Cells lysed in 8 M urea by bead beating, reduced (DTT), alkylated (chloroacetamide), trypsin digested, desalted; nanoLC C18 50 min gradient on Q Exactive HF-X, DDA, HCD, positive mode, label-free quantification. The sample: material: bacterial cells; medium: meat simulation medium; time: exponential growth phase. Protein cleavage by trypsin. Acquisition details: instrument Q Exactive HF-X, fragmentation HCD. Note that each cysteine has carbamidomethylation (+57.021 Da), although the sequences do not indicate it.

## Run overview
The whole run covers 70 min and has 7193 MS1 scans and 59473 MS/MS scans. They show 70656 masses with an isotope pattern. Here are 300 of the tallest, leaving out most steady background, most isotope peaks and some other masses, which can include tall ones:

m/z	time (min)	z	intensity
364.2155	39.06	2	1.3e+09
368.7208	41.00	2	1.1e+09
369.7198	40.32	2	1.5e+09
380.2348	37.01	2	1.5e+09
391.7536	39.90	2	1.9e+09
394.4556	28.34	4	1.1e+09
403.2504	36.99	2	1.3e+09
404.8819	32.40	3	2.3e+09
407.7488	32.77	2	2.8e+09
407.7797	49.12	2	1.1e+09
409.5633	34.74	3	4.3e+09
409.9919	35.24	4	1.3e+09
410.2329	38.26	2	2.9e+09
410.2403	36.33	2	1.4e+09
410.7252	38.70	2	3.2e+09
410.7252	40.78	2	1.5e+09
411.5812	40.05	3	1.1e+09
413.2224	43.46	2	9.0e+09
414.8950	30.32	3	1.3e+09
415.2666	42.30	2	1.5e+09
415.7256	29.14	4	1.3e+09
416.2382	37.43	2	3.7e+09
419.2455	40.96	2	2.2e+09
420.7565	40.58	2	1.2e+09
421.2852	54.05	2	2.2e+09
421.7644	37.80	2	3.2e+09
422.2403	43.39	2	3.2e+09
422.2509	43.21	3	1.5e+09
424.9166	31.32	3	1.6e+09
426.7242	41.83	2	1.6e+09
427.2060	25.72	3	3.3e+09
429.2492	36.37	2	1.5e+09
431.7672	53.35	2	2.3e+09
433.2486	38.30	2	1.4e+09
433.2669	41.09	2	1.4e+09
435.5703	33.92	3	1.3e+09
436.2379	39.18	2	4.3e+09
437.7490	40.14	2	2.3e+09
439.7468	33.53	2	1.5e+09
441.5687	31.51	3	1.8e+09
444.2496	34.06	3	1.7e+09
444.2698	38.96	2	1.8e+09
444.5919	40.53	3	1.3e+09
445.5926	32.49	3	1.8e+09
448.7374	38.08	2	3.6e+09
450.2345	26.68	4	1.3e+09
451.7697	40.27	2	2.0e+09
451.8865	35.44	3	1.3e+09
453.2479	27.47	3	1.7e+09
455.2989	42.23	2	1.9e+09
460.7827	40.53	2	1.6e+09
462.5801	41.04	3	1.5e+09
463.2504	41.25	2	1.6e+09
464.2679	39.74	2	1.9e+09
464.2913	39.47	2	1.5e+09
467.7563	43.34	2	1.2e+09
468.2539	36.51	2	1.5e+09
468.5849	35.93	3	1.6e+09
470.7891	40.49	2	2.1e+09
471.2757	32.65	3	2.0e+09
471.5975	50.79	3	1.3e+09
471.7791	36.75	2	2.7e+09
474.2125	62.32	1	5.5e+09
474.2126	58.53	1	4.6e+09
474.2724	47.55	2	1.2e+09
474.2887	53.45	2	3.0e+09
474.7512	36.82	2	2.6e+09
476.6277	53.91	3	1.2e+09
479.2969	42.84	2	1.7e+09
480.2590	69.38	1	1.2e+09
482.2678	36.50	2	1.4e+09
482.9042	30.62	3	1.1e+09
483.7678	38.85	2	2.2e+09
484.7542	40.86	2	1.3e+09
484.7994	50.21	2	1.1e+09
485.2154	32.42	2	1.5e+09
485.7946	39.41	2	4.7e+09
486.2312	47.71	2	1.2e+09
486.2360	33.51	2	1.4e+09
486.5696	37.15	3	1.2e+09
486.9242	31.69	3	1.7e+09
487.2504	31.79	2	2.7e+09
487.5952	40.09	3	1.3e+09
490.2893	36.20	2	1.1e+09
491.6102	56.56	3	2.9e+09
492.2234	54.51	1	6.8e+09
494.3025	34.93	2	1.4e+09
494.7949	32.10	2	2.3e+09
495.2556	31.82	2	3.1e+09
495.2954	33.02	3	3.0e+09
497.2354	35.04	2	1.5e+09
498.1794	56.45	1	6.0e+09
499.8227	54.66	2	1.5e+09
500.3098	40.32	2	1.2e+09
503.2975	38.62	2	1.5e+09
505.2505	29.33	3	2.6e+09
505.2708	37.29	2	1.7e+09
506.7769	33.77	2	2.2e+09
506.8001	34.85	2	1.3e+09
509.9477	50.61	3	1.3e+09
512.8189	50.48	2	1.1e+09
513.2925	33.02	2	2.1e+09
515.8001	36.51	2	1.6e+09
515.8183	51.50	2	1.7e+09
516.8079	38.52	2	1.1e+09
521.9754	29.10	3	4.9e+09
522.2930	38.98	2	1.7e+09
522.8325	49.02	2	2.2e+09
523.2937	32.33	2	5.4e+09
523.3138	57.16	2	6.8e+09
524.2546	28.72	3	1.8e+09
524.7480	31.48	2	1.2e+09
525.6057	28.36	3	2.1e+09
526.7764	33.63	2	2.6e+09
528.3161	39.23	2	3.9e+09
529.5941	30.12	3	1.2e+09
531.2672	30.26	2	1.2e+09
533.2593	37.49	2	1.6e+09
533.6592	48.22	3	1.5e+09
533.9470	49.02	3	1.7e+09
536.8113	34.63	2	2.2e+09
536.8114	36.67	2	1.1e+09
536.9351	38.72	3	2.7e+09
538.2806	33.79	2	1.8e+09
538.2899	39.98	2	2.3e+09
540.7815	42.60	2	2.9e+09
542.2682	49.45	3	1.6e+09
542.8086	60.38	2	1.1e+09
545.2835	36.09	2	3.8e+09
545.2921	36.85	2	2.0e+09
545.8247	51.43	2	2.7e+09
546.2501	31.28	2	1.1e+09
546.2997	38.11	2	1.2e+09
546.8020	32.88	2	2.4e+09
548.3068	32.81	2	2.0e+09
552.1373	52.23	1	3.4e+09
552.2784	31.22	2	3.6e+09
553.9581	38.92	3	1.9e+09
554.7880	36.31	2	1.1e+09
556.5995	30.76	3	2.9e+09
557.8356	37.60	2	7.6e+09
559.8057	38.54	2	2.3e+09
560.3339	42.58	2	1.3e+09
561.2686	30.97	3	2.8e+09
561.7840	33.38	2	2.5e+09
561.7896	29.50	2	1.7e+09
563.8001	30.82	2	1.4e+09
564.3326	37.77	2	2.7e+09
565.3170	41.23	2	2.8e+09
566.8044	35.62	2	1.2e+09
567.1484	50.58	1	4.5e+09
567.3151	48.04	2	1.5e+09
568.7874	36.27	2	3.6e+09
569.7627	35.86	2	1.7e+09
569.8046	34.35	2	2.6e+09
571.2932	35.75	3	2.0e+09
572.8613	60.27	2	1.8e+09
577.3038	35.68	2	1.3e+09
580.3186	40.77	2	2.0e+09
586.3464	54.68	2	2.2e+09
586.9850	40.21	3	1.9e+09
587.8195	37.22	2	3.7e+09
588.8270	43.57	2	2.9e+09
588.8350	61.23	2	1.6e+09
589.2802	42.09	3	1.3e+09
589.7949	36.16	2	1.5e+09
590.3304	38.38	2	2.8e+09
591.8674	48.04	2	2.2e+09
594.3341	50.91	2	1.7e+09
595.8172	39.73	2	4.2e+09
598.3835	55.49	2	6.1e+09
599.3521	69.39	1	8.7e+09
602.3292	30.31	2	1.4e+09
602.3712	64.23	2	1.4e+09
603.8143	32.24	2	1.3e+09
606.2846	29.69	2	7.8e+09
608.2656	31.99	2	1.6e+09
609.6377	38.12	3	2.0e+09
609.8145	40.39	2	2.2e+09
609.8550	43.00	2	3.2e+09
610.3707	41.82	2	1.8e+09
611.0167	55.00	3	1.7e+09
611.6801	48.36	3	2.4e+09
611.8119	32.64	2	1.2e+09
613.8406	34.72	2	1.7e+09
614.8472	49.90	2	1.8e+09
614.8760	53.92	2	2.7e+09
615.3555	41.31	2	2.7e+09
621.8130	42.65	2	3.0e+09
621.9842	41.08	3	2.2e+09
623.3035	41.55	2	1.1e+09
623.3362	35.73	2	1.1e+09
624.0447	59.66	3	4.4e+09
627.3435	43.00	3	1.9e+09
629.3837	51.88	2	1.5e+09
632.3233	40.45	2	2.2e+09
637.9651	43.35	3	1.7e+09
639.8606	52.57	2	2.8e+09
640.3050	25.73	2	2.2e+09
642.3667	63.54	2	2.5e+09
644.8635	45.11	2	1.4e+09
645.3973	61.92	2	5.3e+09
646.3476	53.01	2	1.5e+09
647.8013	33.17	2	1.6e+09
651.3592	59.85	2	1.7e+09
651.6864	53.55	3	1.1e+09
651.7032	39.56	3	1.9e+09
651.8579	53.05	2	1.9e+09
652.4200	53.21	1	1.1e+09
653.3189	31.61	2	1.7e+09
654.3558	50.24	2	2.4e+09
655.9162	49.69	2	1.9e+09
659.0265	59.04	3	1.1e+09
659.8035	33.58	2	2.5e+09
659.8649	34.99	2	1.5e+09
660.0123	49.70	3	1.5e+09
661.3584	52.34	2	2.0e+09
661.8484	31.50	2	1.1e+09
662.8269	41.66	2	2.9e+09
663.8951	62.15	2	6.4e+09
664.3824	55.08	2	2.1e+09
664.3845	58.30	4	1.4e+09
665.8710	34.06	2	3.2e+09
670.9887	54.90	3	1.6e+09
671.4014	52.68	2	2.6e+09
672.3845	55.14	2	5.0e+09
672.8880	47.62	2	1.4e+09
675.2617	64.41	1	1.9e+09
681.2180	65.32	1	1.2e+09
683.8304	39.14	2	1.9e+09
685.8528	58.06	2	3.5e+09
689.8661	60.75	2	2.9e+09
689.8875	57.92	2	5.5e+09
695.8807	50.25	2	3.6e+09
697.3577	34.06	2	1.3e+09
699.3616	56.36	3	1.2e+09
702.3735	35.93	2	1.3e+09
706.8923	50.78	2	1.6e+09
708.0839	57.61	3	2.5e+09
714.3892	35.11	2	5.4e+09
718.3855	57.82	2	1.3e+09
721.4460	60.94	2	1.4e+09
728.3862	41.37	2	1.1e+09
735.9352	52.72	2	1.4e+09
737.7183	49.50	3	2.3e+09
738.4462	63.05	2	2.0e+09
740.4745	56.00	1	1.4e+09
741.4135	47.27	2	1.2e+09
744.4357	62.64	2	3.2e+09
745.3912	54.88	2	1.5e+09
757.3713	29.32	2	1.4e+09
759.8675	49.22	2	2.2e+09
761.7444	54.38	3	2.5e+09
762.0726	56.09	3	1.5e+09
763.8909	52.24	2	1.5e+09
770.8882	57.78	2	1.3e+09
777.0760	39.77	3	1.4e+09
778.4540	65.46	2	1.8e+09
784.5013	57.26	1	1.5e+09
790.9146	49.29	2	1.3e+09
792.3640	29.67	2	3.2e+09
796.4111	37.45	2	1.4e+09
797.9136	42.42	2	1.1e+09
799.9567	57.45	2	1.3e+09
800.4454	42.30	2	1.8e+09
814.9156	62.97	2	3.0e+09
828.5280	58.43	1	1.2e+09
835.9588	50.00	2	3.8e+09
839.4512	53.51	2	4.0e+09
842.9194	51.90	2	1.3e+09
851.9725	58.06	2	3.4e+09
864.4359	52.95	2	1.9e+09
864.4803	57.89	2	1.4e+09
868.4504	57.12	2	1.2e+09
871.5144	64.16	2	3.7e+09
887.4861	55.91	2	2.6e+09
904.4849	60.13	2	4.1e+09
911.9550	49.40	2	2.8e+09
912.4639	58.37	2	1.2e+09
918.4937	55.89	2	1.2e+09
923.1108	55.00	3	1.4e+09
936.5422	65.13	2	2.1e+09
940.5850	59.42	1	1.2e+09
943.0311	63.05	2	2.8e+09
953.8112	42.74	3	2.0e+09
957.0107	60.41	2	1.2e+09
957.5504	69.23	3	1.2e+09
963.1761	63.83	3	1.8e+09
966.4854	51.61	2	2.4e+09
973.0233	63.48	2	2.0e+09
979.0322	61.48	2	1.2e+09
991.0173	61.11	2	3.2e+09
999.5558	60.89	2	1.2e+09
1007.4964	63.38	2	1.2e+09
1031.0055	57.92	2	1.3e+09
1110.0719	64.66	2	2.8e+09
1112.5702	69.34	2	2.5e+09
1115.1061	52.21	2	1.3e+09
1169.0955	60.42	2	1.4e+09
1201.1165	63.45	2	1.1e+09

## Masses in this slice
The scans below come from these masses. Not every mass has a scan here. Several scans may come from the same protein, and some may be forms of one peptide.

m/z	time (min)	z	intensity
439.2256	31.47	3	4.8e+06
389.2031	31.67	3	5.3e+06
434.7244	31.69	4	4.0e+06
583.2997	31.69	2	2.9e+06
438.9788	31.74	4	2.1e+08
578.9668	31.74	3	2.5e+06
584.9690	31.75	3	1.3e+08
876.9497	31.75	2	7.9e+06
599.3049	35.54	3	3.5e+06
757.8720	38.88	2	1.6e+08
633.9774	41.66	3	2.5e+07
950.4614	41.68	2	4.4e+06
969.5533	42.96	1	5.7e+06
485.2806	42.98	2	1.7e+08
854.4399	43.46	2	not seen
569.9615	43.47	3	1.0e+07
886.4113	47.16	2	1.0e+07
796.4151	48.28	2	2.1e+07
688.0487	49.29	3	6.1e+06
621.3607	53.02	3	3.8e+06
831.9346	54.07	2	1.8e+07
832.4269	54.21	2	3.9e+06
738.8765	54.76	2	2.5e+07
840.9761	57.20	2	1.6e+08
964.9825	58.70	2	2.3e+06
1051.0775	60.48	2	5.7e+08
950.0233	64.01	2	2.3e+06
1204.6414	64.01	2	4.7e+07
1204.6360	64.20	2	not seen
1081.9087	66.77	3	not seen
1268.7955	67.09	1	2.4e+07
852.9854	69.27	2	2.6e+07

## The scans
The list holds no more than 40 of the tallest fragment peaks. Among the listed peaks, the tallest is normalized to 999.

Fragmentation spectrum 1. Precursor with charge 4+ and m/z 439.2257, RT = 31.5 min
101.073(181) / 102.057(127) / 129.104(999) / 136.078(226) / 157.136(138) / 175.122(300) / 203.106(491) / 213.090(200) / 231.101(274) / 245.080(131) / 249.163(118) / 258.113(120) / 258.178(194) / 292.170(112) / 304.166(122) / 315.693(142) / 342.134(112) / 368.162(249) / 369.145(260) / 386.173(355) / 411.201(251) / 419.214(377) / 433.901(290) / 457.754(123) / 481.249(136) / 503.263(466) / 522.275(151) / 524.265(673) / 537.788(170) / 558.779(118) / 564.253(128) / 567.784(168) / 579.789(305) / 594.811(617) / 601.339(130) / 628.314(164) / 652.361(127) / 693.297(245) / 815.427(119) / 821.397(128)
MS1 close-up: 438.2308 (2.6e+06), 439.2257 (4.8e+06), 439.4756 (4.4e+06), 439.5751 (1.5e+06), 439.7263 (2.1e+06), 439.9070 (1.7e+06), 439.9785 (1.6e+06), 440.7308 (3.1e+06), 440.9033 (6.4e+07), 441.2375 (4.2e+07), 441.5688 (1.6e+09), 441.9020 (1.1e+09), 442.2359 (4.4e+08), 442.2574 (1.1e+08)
Candidate: QEQIPN(+0.98)EVYKPHDR
Confidence: fairly high, 90%
Source protein: Transcription termination/antitermination protein NusA (nusA, A0AAW8R895)
Matched peaks:
101.073,a1
102.057,Imm-E
136.078,Imm-Y
175.122,y1
258.113,b2
342.134,int(PN(+0.98)E)
368.162,b3-18
369.145,b3-17
386.173,b3
419.214,y10^3
457.754,y7^2
481.249,b4-18
522.275,y8^2
524.265,y4
579.789,y9^2
628.314,y10^2
652.361,y5
815.427,y6

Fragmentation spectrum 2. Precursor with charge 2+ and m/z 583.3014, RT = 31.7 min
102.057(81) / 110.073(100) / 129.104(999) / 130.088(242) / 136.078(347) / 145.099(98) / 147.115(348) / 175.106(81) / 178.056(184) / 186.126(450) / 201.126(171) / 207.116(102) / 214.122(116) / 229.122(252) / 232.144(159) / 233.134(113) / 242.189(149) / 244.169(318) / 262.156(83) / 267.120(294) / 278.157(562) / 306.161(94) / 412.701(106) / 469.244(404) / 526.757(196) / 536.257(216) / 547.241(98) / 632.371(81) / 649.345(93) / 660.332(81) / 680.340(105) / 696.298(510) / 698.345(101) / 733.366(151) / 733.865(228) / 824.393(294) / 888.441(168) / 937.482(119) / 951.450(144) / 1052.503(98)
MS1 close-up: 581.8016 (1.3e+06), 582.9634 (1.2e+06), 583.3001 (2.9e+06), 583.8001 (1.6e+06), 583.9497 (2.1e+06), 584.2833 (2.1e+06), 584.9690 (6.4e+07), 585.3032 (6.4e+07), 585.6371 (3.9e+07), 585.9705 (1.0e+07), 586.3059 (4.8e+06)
Candidate: IDIKSESDMK
Confidence: high, 99%
Source protein: Transcription termination/antitermination protein NusA (nusA, A0AAW8R895)
Matched peaks:
102.057,Imm-E
129.104,y1-18
130.088,y1-17
147.115,y1
201.126,a2
229.122,b2
242.189,int(IK)
278.157,y2
412.701,y7^2
469.244,y8^2
526.757,y9^2
696.298,y6
824.393,y7
888.441,b8
937.482,y8
1052.503,y9

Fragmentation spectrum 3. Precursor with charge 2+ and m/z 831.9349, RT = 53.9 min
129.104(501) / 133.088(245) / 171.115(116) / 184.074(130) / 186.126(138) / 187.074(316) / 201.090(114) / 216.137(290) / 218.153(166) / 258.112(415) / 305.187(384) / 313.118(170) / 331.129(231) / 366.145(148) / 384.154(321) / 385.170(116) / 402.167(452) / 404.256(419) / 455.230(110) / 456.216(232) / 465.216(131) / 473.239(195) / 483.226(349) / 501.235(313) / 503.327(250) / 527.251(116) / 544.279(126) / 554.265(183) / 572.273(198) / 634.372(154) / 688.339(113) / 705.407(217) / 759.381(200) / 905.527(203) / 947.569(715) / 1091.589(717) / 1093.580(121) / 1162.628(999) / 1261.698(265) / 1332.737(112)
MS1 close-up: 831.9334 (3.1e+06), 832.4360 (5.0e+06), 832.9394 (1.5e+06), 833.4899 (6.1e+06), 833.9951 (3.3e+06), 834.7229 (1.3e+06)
Candidate: GSGEAVAGETVAMVVSKA
Confidence: high, 99%
Source protein: PTS sugar transporter subunit IIABC (CKN69_02750, A0A2R8A4A2)
Matched peaks:
171.115,int(AV)
184.074,b3-18
187.074,int(GE)
201.090,int(EA)
216.137,int(SK)
218.153,y2
258.112,int(GEA)
305.187,y3
313.118,b4-18
331.129,b4
384.154,b5-18
402.167,b5
404.256,y4
473.239,a6
483.226,b6-18
501.235,b6
503.327,y5
544.279,a7
554.265,b7-18
572.273,b7
634.372,y6
705.407,y7
905.527,y9
1091.589,y11
1162.628,y12
1261.698,y13
1332.737,y14

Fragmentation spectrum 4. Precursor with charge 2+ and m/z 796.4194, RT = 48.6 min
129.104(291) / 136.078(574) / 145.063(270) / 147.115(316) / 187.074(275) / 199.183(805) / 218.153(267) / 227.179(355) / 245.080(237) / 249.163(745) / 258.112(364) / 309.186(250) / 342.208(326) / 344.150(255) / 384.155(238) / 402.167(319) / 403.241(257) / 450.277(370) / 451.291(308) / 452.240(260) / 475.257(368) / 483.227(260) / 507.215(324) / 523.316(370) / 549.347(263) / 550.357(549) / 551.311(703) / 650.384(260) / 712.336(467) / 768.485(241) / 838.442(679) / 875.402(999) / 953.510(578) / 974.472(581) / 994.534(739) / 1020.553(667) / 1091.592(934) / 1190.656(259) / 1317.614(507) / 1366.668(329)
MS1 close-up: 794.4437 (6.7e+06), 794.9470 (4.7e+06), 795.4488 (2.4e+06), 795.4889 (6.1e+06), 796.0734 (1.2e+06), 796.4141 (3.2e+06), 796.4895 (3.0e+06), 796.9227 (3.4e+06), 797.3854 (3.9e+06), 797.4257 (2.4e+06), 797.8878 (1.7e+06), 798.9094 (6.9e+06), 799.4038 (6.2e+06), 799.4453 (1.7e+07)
Against scan 3, the neutral mass is about 71.03 Da lighter. The peaks in common include that scan's b5. Moved by the same mass: scan 3's y11 to 1020.553 (y10 here), y12 to 1091.592 (y11 here), y13 to 1190.656 (y12 here).
Candidate: GSGEAVAGETVAMVVSK
Confidence: fairly high, 90%
Source protein: PTS sugar transporter subunit IIABC (CKN69_02750, A0A2R8A4A2)
Matched peaks:
129.104,y1-18
145.063,b2
147.115,y1
384.155,b5-18
402.167,b5
483.227,b6-18
1020.553,y10
1091.592,y11
1190.656,y12
Probably co-isolated: LLDEQGVSYIAADAK, 2+, precursor 796.92. Ions: y2 218.153, b2 227.179, b3 342.208, y5 475.257, y8 838.442, y10 994.534, y13 1366.668

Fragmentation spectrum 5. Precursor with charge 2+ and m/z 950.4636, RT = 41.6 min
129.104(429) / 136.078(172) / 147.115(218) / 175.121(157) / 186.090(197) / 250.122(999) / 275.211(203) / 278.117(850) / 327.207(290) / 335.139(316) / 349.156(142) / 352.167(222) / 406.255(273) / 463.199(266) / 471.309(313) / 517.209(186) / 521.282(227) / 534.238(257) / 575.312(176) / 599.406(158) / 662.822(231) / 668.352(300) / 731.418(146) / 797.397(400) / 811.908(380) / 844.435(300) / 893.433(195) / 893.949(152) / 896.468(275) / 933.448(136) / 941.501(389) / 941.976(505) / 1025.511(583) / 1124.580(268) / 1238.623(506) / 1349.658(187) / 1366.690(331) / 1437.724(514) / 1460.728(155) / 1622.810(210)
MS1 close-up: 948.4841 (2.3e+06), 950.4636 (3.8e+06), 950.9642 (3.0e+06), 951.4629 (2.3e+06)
Candidate: NYGQAQNVEVEFDMKK
Confidence: high, 99%
Source protein: Transcription termination/antitermination protein NusA (nusA, A0AAW8R895)
Matched peaks:
129.104,y1-18
136.078,Imm-Y
147.115,y1
186.090,int(GQ)
250.122,a2
275.211,y2
278.117,b2
335.139,b3
349.156,int(YGQ)
406.255,y3
463.199,b4
517.209,b5-17
521.282,y4
534.238,b5
668.352,y5
797.397,y6
811.908,y14^2
893.433,y15^2
896.468,y7
1025.511,y8
1124.580,y9
1238.623,y10
1349.658,y11-17
1366.690,y11
1437.724,y12
1622.810,y14

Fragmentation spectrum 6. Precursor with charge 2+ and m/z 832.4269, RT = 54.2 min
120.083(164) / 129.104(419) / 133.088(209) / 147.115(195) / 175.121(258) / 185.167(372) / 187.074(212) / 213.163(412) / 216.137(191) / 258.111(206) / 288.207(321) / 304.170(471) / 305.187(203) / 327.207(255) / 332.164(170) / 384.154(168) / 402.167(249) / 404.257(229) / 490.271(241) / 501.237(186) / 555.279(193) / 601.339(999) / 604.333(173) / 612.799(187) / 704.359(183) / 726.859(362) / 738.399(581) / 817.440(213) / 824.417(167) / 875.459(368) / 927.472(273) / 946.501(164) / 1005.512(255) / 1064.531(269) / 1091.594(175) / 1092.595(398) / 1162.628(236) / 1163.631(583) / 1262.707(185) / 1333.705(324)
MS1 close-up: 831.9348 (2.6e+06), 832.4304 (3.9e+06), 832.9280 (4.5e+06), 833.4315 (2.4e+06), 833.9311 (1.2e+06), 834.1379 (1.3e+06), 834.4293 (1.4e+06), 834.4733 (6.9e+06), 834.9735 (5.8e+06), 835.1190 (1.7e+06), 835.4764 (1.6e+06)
Candidate: GSGEAVAGETVAMVVSKA picked at isotope +1
Confidence: medium, 80%
Source protein: PTS sugar transporter subunit IIABC (CKN69_02750, A0A2R8A4A2), if the peptide is right
Matched peaks:
305.187,y3
384.154,b5-18
402.167,b5
404.257,y4
501.237,b6
1091.594,y11
1092.595,y11 M+1
1162.628,y12
1163.631,y12 M+1

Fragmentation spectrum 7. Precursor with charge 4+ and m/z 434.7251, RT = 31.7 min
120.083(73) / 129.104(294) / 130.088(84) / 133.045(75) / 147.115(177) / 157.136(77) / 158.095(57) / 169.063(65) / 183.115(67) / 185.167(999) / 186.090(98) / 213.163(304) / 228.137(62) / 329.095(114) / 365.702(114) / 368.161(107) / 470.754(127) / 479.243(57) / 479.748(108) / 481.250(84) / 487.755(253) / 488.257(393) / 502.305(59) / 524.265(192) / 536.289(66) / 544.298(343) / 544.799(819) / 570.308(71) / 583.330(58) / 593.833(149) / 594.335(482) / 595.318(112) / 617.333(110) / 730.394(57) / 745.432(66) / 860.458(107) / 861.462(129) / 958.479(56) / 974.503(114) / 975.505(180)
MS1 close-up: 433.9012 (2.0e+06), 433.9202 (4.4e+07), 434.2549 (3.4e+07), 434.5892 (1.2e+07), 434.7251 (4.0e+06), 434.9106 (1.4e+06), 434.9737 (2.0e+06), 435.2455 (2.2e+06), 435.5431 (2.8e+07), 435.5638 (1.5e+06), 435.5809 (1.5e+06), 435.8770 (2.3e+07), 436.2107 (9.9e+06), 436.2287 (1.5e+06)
Candidate: (-17.03)-QEQIPNEVYKPHDR
Confidence: low, 55%
Source protein: Transcription termination/antitermination protein NusA (nusA, A0AAW8R895), if the peptide is right
Matched peaks:
158.095,y1-17
524.265,y4

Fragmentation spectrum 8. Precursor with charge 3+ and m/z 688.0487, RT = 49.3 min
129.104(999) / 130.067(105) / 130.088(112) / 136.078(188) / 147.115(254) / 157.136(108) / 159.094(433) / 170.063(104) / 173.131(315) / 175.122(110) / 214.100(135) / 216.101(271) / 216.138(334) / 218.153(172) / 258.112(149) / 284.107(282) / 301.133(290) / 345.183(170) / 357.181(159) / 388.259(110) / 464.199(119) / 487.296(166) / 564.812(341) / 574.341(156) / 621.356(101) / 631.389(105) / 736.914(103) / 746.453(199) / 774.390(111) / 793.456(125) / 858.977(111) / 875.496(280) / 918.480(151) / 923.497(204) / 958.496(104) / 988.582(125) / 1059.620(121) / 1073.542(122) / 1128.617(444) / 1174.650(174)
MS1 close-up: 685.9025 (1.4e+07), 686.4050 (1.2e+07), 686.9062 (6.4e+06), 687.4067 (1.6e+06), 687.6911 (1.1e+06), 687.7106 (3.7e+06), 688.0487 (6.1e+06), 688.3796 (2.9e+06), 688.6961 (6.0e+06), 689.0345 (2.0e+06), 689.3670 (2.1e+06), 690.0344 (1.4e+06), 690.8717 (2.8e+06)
Candidate: SKEMLNALDALETEKGIAK picked at isotope +1
Confidence: high, 99%
Source protein: Transcription termination/antitermination protein NusA (nusA, A0AAW8R895)
Matched peaks:
129.104,y1-18
130.088,y1-17
147.115,y1
216.138,b2
218.153,y2
345.183,b3
388.259,y4
736.914,y14^2
746.453,y7
774.390,b7
793.456,y15^2
858.977,y16^2
875.496,y8
923.497,y17^2
988.582,y9
1059.620,y10
1073.542,b10
1174.650,y11

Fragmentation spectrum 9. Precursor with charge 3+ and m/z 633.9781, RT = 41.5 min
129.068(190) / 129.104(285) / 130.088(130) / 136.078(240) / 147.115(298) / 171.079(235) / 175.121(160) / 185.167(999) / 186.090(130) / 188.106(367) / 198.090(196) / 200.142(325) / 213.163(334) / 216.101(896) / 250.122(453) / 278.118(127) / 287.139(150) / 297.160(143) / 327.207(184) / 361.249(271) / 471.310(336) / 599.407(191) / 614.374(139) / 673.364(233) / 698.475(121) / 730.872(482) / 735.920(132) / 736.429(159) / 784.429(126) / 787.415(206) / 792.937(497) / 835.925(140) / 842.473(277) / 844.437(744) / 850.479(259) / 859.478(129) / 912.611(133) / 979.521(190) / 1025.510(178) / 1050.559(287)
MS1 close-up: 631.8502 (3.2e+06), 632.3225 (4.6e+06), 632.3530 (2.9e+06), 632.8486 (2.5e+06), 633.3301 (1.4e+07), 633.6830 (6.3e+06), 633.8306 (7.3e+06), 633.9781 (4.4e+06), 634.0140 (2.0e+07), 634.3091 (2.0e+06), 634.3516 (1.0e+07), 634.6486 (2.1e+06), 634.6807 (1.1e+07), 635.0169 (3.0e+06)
Same neutral mass as scan 5, in a different charge state and at about the same time. Shared peaks include scan 5's b2, y1 and y8.
Candidate: NYGQAQNVEVEFDMKK
Confidence: low, 60%
Source protein: Transcription termination/antitermination protein NusA (nusA, A0AAW8R895), if the peptide is right
Matched peaks:
130.088,y1-17
136.078,Imm-Y
147.115,y1
250.122,a2
278.118,b2
1025.510,y8

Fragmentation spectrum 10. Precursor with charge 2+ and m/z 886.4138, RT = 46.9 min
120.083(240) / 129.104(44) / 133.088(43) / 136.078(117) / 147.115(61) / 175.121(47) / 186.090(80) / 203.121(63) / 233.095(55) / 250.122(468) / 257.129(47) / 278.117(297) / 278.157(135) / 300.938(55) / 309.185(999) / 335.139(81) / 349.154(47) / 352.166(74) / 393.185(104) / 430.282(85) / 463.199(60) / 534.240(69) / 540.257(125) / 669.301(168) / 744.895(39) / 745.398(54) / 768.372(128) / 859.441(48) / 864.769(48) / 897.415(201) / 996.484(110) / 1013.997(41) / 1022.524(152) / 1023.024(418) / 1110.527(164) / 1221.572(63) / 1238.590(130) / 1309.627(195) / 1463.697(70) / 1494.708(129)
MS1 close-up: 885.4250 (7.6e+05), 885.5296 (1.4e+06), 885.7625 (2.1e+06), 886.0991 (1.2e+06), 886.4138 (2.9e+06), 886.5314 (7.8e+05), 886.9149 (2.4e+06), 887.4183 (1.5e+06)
Relative to scan 5, the neutral mass is about 128.10 Da lighter. Recurring here: that scan's b2, b3, b4, b5 and y1. Moved by the same mass: scan 5's y3 to 278.157 (y2 here), y4 to 393.185 (y3 here), y5 to 540.257 (y4 here), y6 to 669.301 (y5 here), y7 to 768.372 (y6 here).
Candidate: NYGQAQNVEVEFDMK
Confidence: high, 99%
Source protein: Transcription termination/antitermination protein NusA (nusA, A0AAW8R895)
Matched peaks:
120.083,Imm-F
129.104,y1-18
136.078,Imm-Y
147.115,y1
186.090,int(GQ)
250.122,a2
257.129,int(GQA)
278.117,b2
278.157,y2
335.139,b3
349.154,int(YGQ)
393.185,y3
463.199,b4
534.240,b5
540.257,y4
669.301,y5
768.372,y6
897.415,y7
996.484,y8
1110.527,y9
1221.572,y10-17
1238.590,y10
1309.627,y11
1494.708,y13

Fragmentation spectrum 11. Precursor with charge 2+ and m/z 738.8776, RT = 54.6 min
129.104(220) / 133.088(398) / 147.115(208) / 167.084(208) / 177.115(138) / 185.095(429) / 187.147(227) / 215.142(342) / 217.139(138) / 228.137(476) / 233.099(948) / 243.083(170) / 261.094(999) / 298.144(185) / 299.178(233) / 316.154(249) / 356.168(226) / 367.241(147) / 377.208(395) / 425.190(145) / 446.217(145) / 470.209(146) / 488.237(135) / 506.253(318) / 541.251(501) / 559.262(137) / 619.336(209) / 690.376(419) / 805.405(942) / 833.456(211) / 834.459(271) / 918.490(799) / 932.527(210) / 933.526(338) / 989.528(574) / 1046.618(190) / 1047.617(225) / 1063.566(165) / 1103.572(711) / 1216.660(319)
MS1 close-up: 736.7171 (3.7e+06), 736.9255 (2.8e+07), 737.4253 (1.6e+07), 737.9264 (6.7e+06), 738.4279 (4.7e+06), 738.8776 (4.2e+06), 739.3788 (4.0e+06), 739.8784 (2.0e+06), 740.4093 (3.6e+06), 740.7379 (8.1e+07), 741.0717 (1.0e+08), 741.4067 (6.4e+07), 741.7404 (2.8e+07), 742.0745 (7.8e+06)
Candidate: EMLNALDALETEK
Confidence: high, 99%
Source protein: Transcription termination/antitermination protein NusA (nusA, A0AAW8R895)
Matched peaks:
129.104,y1-18
147.115,y1
228.137,int(LN)
233.099,a2
243.083,b2-18
261.094,b2
356.168,b3-18
377.208,y3
470.209,b4-18
488.237,y4-18
506.253,y4
541.251,b5-18
559.262,b5
619.336,y5
690.376,y6
805.405,y7
918.490,y8
989.528,y9
1103.572,y10
1216.660,y11

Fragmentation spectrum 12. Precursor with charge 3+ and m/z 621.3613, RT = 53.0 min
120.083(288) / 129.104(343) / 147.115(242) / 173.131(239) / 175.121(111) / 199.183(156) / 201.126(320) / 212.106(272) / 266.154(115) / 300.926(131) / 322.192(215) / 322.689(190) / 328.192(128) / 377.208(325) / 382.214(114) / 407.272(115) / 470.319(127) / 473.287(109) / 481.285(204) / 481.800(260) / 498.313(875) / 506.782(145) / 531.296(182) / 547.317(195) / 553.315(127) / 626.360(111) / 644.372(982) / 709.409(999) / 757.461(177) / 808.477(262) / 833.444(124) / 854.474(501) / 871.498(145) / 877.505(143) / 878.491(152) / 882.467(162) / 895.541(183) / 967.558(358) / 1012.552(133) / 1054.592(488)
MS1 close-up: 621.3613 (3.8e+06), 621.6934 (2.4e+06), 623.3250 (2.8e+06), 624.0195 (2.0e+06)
Candidate: no peptide assigned

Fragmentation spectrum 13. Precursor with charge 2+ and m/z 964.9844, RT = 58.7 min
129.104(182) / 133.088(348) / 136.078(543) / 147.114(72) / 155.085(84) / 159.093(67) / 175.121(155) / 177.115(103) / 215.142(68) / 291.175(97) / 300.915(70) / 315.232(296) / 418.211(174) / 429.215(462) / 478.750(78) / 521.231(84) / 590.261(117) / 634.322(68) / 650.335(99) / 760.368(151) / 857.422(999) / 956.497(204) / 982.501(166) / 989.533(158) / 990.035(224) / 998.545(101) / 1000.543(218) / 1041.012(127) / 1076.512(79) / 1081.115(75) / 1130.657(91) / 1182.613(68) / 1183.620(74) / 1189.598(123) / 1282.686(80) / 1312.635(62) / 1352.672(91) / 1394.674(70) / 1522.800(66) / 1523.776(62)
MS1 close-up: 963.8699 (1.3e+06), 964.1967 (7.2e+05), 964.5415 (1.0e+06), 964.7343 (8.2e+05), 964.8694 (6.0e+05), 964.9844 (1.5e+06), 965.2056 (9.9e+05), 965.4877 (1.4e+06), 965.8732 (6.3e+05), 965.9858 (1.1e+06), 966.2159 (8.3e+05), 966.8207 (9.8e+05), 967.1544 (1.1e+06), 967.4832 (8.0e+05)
Candidate: unassigned

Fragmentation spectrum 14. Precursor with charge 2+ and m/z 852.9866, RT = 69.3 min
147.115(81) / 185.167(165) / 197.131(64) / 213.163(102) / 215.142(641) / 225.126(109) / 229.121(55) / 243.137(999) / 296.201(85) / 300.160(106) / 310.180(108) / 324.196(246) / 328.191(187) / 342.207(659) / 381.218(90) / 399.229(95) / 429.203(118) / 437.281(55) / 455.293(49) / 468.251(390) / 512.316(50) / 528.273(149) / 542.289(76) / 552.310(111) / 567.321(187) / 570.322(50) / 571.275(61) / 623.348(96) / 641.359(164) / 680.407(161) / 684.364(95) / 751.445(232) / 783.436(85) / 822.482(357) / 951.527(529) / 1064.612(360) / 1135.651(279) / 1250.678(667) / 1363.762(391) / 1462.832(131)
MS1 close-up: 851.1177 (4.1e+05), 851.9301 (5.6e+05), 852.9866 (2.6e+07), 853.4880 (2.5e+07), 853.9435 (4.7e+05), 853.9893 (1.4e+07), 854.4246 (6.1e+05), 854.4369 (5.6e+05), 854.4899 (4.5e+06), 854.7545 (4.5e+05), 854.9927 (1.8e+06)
Candidate: EIVIDALEAALVSAYK
Confidence: high, 99%
Source protein: Transcription termination/antitermination protein NusA (nusA, A0AAW8R895)
Matched peaks:
147.115,y1
185.167,int(IV-28)
213.163,int(IV)
215.142,a2
225.126,b2-18
229.121,int(ID)
243.137,b2
300.160,int(IDA)
310.180,y2
324.196,b3-18
328.191,int(VID)
342.207,b3
381.218,y3
399.229,int(VIDA)
429.203,int(DALE)
437.281,b4-18
455.293,b4
468.251,y4
552.310,b5-18
567.321,y5
570.322,b5
623.348,b6-18
641.359,b6
680.407,y6
751.445,y7
822.482,y8
951.527,y9
1064.612,y10
1135.651,y11
1250.678,y12
1363.762,y13
1462.832,y14

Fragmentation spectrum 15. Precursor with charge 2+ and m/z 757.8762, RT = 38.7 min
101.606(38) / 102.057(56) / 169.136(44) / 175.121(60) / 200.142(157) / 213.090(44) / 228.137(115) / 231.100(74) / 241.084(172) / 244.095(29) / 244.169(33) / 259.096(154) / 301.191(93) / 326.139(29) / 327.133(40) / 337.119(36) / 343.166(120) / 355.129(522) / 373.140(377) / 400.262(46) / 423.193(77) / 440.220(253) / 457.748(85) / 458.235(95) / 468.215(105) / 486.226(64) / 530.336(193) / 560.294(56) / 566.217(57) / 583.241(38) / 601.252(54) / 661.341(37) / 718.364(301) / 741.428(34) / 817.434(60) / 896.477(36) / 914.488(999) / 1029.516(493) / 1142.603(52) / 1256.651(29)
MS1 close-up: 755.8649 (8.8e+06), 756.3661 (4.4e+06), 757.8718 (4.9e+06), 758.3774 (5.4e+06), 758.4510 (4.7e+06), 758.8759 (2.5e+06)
Candidate: EENIDPVGTCVGPK
Confidence: fairly high, 90%
Source protein: Transcription termination/antitermination protein NusA (nusA, A0AAW8R895)
Matched peaks:
102.057,a1
200.142,int(NI-28)
213.090,int(DP)
228.137,int(NI)
231.100,a2
241.084,b2-18
244.095,int(EN)
244.169,y2
259.096,b2
301.191,y3
343.166,int(NID)
355.129,b3-18
373.140,b3
400.262,y4
440.220,int(NIDP)
457.748,y9^2
468.215,b4-18
486.226,b4
560.294,y5
583.241,b5-18
601.252,b5
661.341,y6
718.364,y7
817.434,y8
896.477,y9-18
914.488,y9
1029.516,y10
1142.603,y11
1256.651,y12

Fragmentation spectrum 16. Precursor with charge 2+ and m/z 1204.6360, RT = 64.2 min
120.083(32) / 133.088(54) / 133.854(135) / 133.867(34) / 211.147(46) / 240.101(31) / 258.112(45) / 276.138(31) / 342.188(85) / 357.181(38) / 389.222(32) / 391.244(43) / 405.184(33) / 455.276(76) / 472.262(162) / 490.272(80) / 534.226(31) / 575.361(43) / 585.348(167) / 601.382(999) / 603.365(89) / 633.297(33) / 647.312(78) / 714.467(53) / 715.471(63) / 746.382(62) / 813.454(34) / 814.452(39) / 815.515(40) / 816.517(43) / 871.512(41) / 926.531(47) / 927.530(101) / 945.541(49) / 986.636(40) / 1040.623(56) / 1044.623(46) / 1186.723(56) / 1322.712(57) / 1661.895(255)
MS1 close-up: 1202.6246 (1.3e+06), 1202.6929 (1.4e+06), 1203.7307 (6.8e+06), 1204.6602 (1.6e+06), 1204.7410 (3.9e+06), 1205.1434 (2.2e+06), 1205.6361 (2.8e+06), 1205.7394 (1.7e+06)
Candidate: LFEQEVPEIYDGTVEIVSIAR picked at isotope +1
Confidence: low, 60%
Source protein: Transcription termination/antitermination protein NusA (nusA, A0AAW8R895), if the peptide is right
Matched peaks:
120.083,Imm-F
647.312,b5
746.382,b6
1044.623,y10
1322.712,y12
1661.895,y15

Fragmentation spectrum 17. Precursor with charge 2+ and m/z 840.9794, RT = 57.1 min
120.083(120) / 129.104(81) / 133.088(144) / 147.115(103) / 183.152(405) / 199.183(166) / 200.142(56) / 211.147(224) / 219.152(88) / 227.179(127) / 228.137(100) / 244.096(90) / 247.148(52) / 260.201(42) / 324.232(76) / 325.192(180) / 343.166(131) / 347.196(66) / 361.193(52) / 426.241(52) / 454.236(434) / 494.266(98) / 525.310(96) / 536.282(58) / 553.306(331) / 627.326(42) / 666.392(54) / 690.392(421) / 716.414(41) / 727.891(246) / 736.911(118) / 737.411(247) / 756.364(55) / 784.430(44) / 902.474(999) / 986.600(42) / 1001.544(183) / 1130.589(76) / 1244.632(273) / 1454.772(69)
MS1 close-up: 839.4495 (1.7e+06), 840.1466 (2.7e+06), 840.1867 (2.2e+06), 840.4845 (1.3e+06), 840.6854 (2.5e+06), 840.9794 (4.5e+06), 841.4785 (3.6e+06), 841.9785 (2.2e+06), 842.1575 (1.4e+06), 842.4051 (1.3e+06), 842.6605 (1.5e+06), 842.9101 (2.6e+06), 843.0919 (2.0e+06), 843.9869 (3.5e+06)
Candidate: ILPINEVPDPVFAEK
Confidence: high, 99%
Source protein: PTS sugar transporter subunit IIABC (CKN69_02750, A0A2R8A4A2)
Matched peaks:
120.083,Imm-F
129.104,y1-18
147.115,y1
183.152,int(LP-28)
199.183,a2
200.142,int(IN-28)
211.147,int(LP)
219.152,int(VF-28)
227.179,b2
228.137,int(IN)
244.096,int(NE)
247.148,int(VF)
324.232,b3
325.192,int(PIN)
343.166,int(NEV)
347.196,y3
454.236,int(PINE)
494.266,y4
553.306,int(PINEV)
627.326,int(PDPVFA)
690.392,y6
727.891,y13^2
784.430,y14^2
902.474,y8
1001.544,y9
1130.589,y10
1244.632,y11
1454.772,y13

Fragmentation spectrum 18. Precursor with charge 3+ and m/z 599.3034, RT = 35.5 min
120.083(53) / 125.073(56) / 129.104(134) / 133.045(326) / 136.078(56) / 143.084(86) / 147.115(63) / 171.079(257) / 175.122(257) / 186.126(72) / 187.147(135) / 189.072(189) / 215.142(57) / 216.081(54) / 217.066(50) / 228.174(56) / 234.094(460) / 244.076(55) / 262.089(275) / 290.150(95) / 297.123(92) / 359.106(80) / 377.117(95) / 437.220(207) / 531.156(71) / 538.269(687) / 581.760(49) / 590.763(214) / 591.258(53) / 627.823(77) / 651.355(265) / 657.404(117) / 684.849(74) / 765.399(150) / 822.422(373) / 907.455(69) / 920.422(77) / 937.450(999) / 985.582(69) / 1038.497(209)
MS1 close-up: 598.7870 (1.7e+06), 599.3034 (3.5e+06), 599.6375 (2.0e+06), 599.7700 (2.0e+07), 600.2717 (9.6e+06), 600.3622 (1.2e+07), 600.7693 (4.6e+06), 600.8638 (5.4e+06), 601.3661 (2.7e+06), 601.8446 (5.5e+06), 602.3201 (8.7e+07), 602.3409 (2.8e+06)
Candidate: unidentified

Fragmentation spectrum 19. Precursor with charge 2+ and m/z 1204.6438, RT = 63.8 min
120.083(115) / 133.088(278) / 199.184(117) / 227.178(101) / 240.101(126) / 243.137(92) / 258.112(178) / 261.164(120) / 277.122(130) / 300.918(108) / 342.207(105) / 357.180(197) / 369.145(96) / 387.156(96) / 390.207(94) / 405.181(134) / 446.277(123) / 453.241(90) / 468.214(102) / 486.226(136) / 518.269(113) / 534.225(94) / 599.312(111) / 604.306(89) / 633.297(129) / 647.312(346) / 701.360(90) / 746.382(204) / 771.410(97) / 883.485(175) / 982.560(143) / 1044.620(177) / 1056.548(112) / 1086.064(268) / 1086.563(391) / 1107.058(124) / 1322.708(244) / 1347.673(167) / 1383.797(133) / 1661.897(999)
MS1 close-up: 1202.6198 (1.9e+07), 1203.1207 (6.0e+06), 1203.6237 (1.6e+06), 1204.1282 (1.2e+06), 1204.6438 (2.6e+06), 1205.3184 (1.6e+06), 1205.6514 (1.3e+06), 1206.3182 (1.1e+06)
Candidate: LFEQEVPEIYDGTVEIVSIAR picked at isotope +1
Confidence: fairly high, 90%
Source protein: Transcription termination/antitermination protein NusA (nusA, A0AAW8R895)
Matched peaks:
120.083,Imm-F
261.164,b2
342.207,int(VEI)
357.180,int(QEV)
369.145,int(EQE-18)
387.156,int(EQE)
390.207,b3
405.181,int(FEQ)
446.277,y4
486.226,int(EQEV)
518.269,b4
534.225,int(FEQE)
647.312,b5
746.382,b6
1044.620,y10
1322.708,y12
1661.897,y15

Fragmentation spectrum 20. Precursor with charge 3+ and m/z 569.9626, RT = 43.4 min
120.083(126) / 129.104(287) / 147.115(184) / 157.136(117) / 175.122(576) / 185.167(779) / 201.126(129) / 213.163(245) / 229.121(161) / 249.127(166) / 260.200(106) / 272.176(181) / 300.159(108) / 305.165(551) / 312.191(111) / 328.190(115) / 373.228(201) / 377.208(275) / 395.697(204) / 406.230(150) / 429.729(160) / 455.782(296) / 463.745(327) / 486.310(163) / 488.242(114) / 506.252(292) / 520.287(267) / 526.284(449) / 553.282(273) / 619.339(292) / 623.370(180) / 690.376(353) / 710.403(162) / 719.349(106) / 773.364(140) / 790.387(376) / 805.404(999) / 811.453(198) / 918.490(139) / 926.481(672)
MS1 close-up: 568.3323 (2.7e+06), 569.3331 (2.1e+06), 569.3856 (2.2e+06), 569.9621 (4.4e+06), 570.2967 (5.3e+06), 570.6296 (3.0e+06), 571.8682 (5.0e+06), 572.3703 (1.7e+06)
Compared with scan 11, this peptide measures about 231.13 Da heavier. The peaks in common include that scan's y1, y3, y4, y5, y6, y7 and y8. Moved by the same mass: scan 11's b5 to 790.387 (b7 here).
Candidate: SKEM(+15.99)LNALDALETEK
Confidence: high, 99%
Source protein: Transcription termination/antitermination protein NusA (nusA, A0AAW8R895)
Matched peaks:
129.104,y1-18
147.115,y1
300.159,int(ALD)
377.208,y3
395.697,b7^2
488.242,y4-18
506.252,y4
619.339,y5
690.376,y6
719.349,b6
773.364,b7-17
790.387,b7
805.404,y7
918.490,y8

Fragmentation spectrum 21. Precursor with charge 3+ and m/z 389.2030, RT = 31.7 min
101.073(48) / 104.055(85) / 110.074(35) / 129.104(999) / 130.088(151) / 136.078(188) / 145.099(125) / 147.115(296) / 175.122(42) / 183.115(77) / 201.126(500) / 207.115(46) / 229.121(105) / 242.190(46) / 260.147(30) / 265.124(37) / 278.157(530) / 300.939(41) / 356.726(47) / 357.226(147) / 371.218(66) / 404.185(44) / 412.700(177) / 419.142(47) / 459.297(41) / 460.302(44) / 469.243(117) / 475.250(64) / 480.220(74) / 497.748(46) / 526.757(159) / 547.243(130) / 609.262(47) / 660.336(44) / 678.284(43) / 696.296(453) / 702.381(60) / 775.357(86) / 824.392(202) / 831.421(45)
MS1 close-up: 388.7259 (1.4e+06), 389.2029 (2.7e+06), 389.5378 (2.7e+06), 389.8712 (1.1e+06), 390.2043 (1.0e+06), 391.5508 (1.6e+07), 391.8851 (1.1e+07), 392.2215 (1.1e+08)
Same neutral mass as scan 2, in a different charge state and at about the same time. Recurring here: that scan's b2, y1, y2, y6, y7, y7^2, y8^2 and y9^2.
Candidate: IDIKSESDMK
Confidence: high, 99%
Source protein: Transcription termination/antitermination protein NusA (nusA, A0AAW8R895)
Matched peaks:
104.055,Imm-M
129.104,y1-18
130.088,y1-17
147.115,y1
201.126,a2
229.121,b2
242.190,int(IK)
260.147,y2-18
278.157,y2
404.185,y7-17^2
412.700,y7^2
469.243,y8^2
480.220,y4
526.757,y9^2
609.262,y5
678.284,y6-18
696.296,y6
824.392,y7

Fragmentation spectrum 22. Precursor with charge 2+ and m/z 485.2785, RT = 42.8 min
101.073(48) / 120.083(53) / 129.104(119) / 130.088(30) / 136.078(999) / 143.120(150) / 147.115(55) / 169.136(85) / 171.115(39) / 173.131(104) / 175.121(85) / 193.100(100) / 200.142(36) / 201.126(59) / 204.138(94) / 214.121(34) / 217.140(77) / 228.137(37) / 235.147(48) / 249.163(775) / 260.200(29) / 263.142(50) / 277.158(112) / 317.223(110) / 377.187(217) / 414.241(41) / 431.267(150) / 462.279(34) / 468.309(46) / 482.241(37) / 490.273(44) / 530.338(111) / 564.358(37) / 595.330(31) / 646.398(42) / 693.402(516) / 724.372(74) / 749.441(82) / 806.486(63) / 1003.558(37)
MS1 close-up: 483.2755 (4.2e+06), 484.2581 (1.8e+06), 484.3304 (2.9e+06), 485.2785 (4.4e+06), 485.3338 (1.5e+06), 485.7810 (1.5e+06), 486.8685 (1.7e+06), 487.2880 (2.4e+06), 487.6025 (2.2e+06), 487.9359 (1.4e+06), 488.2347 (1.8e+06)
Candidate: YIYVNLGK
Confidence: high, 99%
Source protein: Transcription termination/antitermination protein NusA (nusA, A0AAW8R895)
Matched peaks:
129.104,y1-18
130.088,y1-17
136.078,Imm-Y
143.120,int(LG-28)
147.115,y1
171.115,int(LG)
200.142,int(NL-28)
204.138,y2
214.121,int(VN)
228.137,int(NL)
235.147,int(YV-28)
249.163,a2
263.142,int(YV)
277.158,b2
317.223,y3
377.187,int(YVN)
414.241,y4-17
431.267,y4
490.273,int(IYVN)
530.338,y5
693.402,y6
806.486,y7

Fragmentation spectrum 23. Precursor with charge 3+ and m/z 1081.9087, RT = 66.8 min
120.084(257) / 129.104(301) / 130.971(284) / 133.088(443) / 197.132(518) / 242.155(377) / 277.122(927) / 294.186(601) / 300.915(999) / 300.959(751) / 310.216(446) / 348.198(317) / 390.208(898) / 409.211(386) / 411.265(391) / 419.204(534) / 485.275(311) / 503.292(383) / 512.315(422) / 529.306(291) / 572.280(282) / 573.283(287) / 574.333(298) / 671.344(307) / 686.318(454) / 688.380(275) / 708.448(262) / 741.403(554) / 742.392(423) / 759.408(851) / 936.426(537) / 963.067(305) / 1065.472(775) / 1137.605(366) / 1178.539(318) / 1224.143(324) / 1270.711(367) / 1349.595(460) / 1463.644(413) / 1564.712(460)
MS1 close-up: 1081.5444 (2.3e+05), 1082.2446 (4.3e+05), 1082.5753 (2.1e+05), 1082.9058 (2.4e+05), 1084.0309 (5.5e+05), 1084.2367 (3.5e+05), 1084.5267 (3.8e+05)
Candidate: EFLIANAPSIITPVIVTNGNIESYNYDFK picked at isotope +1
Confidence: high, 99%
Source protein: PTS sugar transporter subunit IIABC (CKN69_02750, A0A2R8A4A2)
Matched peaks:
120.084,Imm-F
129.104,y1-18
197.132,int(PV)
277.122,b2
294.186,y2
310.216,int(PVI)
390.208,b3
409.211,y3
411.265,int(PSII)
485.275,b4-18
503.292,b4
512.315,int(PSIIT)
572.280,y4
573.283,y4 M+1
574.333,b5
671.344,b6-17
686.318,y5
688.380,b6
741.403,b7-18
742.392,b7-17
759.408,b7
936.426,y7
1065.472,y8
1178.539,y9
1270.711,b12
1349.595,y11
1463.644,y12
1564.712,y13

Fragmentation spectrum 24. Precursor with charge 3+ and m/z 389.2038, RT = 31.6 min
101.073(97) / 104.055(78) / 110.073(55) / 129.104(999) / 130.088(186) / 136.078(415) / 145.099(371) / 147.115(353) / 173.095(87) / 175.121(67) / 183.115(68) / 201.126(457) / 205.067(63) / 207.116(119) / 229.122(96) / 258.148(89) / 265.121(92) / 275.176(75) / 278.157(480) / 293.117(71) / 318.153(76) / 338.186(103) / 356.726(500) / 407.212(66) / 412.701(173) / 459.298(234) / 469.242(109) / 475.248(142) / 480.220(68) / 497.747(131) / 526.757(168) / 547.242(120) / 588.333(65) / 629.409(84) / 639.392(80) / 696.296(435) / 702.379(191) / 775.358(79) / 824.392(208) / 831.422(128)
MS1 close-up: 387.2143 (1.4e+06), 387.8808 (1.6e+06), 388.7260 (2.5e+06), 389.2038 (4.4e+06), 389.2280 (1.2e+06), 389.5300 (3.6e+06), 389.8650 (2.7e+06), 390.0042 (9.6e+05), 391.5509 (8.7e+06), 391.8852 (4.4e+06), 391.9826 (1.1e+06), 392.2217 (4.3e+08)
The same neutral mass as scan 2, in a different charge state and at about the same time. Recurring here: scan 2's b2, y1, y2, y6, y7, y7^2, y8^2 and y9^2.
Candidate: IDIKSESDMK
Confidence: high, 99%
Source protein: Transcription termination/antitermination protein NusA (nusA, A0AAW8R895)
Matched peaks:
104.055,Imm-M
129.104,y1-18
130.088,y1-17
147.115,y1
201.126,a2
229.122,b2
278.157,y2
412.701,y7^2
469.242,y8^2
480.220,y4
526.757,y9^2
696.296,y6
824.392,y7
Probably co-isolated: TAYENLHYR, 3+, precursor 389.53. Ions: b2 173.095, y1 175.121, y2 338.186, y3 475.248, y4 588.333, y5 702.379, y6 831.422

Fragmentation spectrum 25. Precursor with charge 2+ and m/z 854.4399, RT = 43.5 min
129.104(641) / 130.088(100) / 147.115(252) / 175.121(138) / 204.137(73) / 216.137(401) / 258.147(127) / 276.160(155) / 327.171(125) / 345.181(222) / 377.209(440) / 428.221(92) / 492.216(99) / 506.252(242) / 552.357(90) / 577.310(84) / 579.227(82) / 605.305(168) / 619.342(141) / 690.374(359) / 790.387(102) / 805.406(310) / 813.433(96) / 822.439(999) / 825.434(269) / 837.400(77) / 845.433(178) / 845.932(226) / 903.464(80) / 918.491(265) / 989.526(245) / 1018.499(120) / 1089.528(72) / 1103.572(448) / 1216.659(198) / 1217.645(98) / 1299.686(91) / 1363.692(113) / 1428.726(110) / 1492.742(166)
Same neutral mass as scan 20, in a different charge state and at about the same time. The peaks in common include scan 20's b7, y1, y3, y4, y5, y6, y7 and y8.
Candidate: SKEM(+15.99)LNALDALETEK
Confidence: high, 99%
Source protein: Transcription termination/antitermination protein NusA (nusA, A0AAW8R895)
Matched peaks:
129.104,y1-18
130.088,y1-17
147.115,y1
216.137,b2
258.147,y2-18
276.160,y2
327.171,b3-18
345.181,b3
377.209,y3
428.221,b4-64
492.216,b4
506.252,y4
577.310,a5
605.305,b5
619.342,y5
690.374,y6
790.387,b7
805.406,y7
822.439,precursor-64^2
845.433,precursor-18^2
845.932,precursor-17^2
903.464,b8
918.491,y8
989.526,y9
1018.499,b9
1089.528,b10
1103.572,y10
1216.659,y11
1363.692,y12
1492.742,y13

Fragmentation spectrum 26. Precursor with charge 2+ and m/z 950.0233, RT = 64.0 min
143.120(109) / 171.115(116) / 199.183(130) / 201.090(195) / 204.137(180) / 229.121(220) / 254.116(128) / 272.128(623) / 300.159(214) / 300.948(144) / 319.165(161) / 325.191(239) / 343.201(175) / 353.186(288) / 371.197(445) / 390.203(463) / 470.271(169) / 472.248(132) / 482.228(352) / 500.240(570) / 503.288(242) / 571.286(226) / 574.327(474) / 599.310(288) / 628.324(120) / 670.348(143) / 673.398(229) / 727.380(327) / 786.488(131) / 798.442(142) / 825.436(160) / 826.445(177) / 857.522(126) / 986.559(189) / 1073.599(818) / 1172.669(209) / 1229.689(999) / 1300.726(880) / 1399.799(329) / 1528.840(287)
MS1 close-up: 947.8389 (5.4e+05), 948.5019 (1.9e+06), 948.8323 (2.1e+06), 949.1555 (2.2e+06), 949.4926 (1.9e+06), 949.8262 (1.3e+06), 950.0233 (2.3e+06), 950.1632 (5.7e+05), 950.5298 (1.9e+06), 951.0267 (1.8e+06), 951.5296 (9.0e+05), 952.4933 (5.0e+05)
Candidate: EAAVEVAGVSEALVAIADGK
Confidence: high, 99%
Source protein: PTS sugar transporter subunit IIABC (CKN69_02750, A0A2R8A4A2)
Matched peaks:
143.120,int(AV-28)
171.115,int(AV)
201.090,b2
204.137,y2
229.121,int(VE)
254.116,b3-18
272.128,b3
300.159,int(AVE)
319.165,y3
343.201,a4
353.186,b4-18
371.197,b4
390.203,y4
472.248,a5
482.228,b5-18
500.240,b5
503.288,y5
574.327,y6
599.310,b6
670.348,b7
673.398,y7
786.488,y8
798.442,a9
826.445,b9
857.522,y9
986.559,y10
1073.599,y11
1172.669,y12
1229.689,y13
1300.726,y14
1399.799,y15
1528.840,y16

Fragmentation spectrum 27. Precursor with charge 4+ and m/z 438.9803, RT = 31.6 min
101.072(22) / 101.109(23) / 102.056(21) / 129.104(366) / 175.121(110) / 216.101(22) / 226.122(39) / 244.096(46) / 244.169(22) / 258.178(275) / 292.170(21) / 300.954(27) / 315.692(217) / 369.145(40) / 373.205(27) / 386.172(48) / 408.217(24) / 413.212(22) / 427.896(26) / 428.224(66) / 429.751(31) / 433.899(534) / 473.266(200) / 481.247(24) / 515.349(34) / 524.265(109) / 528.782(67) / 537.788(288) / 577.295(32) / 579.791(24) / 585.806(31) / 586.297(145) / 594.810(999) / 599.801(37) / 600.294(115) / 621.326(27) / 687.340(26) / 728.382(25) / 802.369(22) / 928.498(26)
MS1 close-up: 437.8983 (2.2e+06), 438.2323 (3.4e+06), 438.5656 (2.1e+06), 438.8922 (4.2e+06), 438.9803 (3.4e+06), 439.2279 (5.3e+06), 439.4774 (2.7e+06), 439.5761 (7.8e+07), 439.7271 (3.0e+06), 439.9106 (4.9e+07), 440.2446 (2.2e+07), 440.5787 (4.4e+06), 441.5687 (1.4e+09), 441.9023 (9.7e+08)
Against scan 1, this peptide measures about 0.98 Da lighter. Recurring here: that scan's b3, y1 and y4.
Candidate: QEQIPNEVYKPHDR
Confidence: fairly high, 90%
Source protein: Transcription termination/antitermination protein NusA (nusA, A0AAW8R895)
Matched peaks:
101.072,a1
101.109,Imm-K
102.056,Imm-E
175.121,y1
369.145,b3-17
386.172,b3
408.217,y6^2
481.247,b4-18
524.265,y4

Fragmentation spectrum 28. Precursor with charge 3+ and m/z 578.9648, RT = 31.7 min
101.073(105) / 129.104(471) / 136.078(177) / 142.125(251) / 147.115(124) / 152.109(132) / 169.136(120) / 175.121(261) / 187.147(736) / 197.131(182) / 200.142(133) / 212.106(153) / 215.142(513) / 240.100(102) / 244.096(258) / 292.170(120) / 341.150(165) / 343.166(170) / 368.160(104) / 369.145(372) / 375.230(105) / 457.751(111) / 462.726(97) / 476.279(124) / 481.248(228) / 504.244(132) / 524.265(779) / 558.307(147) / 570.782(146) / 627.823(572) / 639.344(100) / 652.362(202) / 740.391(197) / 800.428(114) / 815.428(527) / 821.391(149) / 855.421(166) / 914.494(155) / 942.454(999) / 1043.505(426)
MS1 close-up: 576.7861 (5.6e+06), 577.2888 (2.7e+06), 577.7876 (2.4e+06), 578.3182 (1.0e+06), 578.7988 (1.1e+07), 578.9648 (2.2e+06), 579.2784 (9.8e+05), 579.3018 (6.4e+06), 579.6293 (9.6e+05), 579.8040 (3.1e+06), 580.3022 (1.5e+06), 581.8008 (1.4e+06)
Compared with scan 27, this peptide measures about 18.02 Da lighter. The peaks in common include scan 27's y1 and y4. Moved by the same mass: scan 27's b3 to 368.160.
Candidate: QE(-18.01)QIPNEVYKPHDR
Confidence: medium, 75%
Source protein: Transcription termination/antitermination protein NusA (nusA, A0AAW8R895), if the peptide is right
Matched peaks:
101.073,a1
136.078,Imm-Y
175.121,y1
212.106,a2
240.100,b2
341.150,int(PNE)
343.166,int(NEV)
368.160,b3
457.751,y7^2
481.248,b4
524.265,y4
570.782,y9-17^2
627.823,y10^2
652.362,y5
815.428,y6
821.391,b7
914.494,y7

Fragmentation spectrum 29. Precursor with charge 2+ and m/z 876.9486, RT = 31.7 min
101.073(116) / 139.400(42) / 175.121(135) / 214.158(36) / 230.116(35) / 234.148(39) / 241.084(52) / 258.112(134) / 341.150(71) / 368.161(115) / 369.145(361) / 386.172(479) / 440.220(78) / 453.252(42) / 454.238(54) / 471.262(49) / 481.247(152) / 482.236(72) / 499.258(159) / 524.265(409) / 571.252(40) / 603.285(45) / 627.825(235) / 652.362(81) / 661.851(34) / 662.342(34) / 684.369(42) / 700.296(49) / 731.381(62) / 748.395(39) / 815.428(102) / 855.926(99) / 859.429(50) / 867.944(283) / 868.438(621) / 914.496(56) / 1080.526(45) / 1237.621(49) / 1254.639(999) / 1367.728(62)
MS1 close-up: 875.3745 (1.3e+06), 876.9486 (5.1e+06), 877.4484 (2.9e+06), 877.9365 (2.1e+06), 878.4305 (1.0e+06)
Same neutral mass as scan 27, in a different charge state and at about the same time. The peaks in common include scan 27's b3, y1 and y4.
Candidate: QEQIPNEVYKPHDR
Confidence: high, 99%
Source protein: Transcription termination/antitermination protein NusA (nusA, A0AAW8R895)
Matched peaks:
101.073,a1
175.121,y1
230.116,a2
241.084,b2-17
258.112,b2
341.150,int(PNE)
368.161,b3-18
369.145,b3-17
386.172,b3
440.220,int(PNEV)
453.252,int(QIPN)
454.238,int(IPNE)
471.262,a4
481.247,b4-18
482.236,b4-17
499.258,b4
524.265,y4
603.285,int(PNEVY)
627.825,y10^2
652.362,y5
684.369,y11^2
731.381,int(PNEVYK)
748.395,y12^2
815.428,y6
867.944,precursor-18^2
868.438,precursor-17^2
914.496,y7
1237.621,y10-17
1254.639,y10
1367.728,y11

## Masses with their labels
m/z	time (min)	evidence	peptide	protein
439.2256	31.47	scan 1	QEQIPN(+0.98)EVYKPHDR	nusA
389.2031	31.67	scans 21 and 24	IDIKSESDMK	nusA
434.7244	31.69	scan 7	(-17.03)-QEQIPNEVYKPHDR (uncertain)	nusA, if the peptide is right
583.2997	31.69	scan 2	IDIKSESDMK	nusA
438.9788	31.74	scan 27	QEQIPNEVYKPHDR	nusA
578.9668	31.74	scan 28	QE(-18.01)QIPNEVYKPHDR (uncertain)	nusA, if the peptide is right
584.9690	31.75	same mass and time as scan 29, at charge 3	QEQIPNEVYKPHDR	nusA
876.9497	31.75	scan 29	QEQIPNEVYKPHDR	nusA
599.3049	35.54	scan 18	unknown	-
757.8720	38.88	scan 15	EENIDPVGTCVGPK	nusA
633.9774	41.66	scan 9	NYGQAQNVEVEFDMKK (uncertain)	nusA, if the peptide is right
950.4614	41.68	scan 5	NYGQAQNVEVEFDMKK	nusA
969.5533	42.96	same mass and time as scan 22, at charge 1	YIYVNLGK	nusA
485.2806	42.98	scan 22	YIYVNLGK	nusA
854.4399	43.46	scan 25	SKEM(+15.99)LNALDALETEK	nusA
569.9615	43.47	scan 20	SKEM(+15.99)LNALDALETEK	nusA
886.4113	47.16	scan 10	NYGQAQNVEVEFDMK	nusA
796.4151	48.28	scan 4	GSGEAVAGETVAMVVSK	PTS sugar transporter subunit IIABC (A0A2R8A4A2)
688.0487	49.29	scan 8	SKEMLNALDALETEKGIAK picked at isotope +1	nusA
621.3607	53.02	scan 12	unknown	-
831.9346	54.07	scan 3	GSGEAVAGETVAMVVSKA	PTS sugar transporter subunit IIABC (A0A2R8A4A2)
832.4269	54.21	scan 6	GSGEAVAGETVAMVVSKA picked at isotope +1 (uncertain)	PTS sugar transporter subunit IIABC (A0A2R8A4A2), if the peptide is right
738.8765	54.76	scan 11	EMLNALDALETEK	nusA
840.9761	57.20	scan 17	ILPINEVPDPVFAEK	PTS sugar transporter subunit IIABC (A0A2R8A4A2)
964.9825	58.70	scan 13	unknown	-
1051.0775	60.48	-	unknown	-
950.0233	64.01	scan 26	EAAVEVAGVSEALVAIADGK	PTS sugar transporter subunit IIABC (A0A2R8A4A2)
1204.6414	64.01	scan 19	LFEQEVPEIYDGTVEIVSIAR picked at isotope +1	nusA
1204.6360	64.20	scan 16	LFEQEVPEIYDGTVEIVSIAR picked at isotope +1 (uncertain)	nusA, if the peptide is right
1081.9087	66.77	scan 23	EFLIANAPSIITPVIVTNGNIESYNYDFK picked at isotope +1	PTS sugar transporter subunit IIABC (A0A2R8A4A2)
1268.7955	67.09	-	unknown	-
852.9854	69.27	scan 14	EIVIDALEAALVSAYK	nusA

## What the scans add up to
- Scans 1, 2, 5, 8, 10, 11, 14, 15, 19, 20, 21, 22, 24, 25, 27 and 29: 11 peptides of Transcription termination/antitermination protein NusA (nusA, A0AAW8R895). These scans cover residues 2-36, 38-53, 149-156, 164-177, 207-227, 241-254 and 335-344 of its 425 residues. Scans 7, 9, 16 and 28 may belong here too.
- Scans 3, 4, 17, 23 and 26: 5 peptides of PTS sugar transporter subunit IIABC (CKN69_02750, A0A2R8A4A2). These scans cover residues 11-45 and 126-172 of its 172 residues. Scan 6 may belong here too.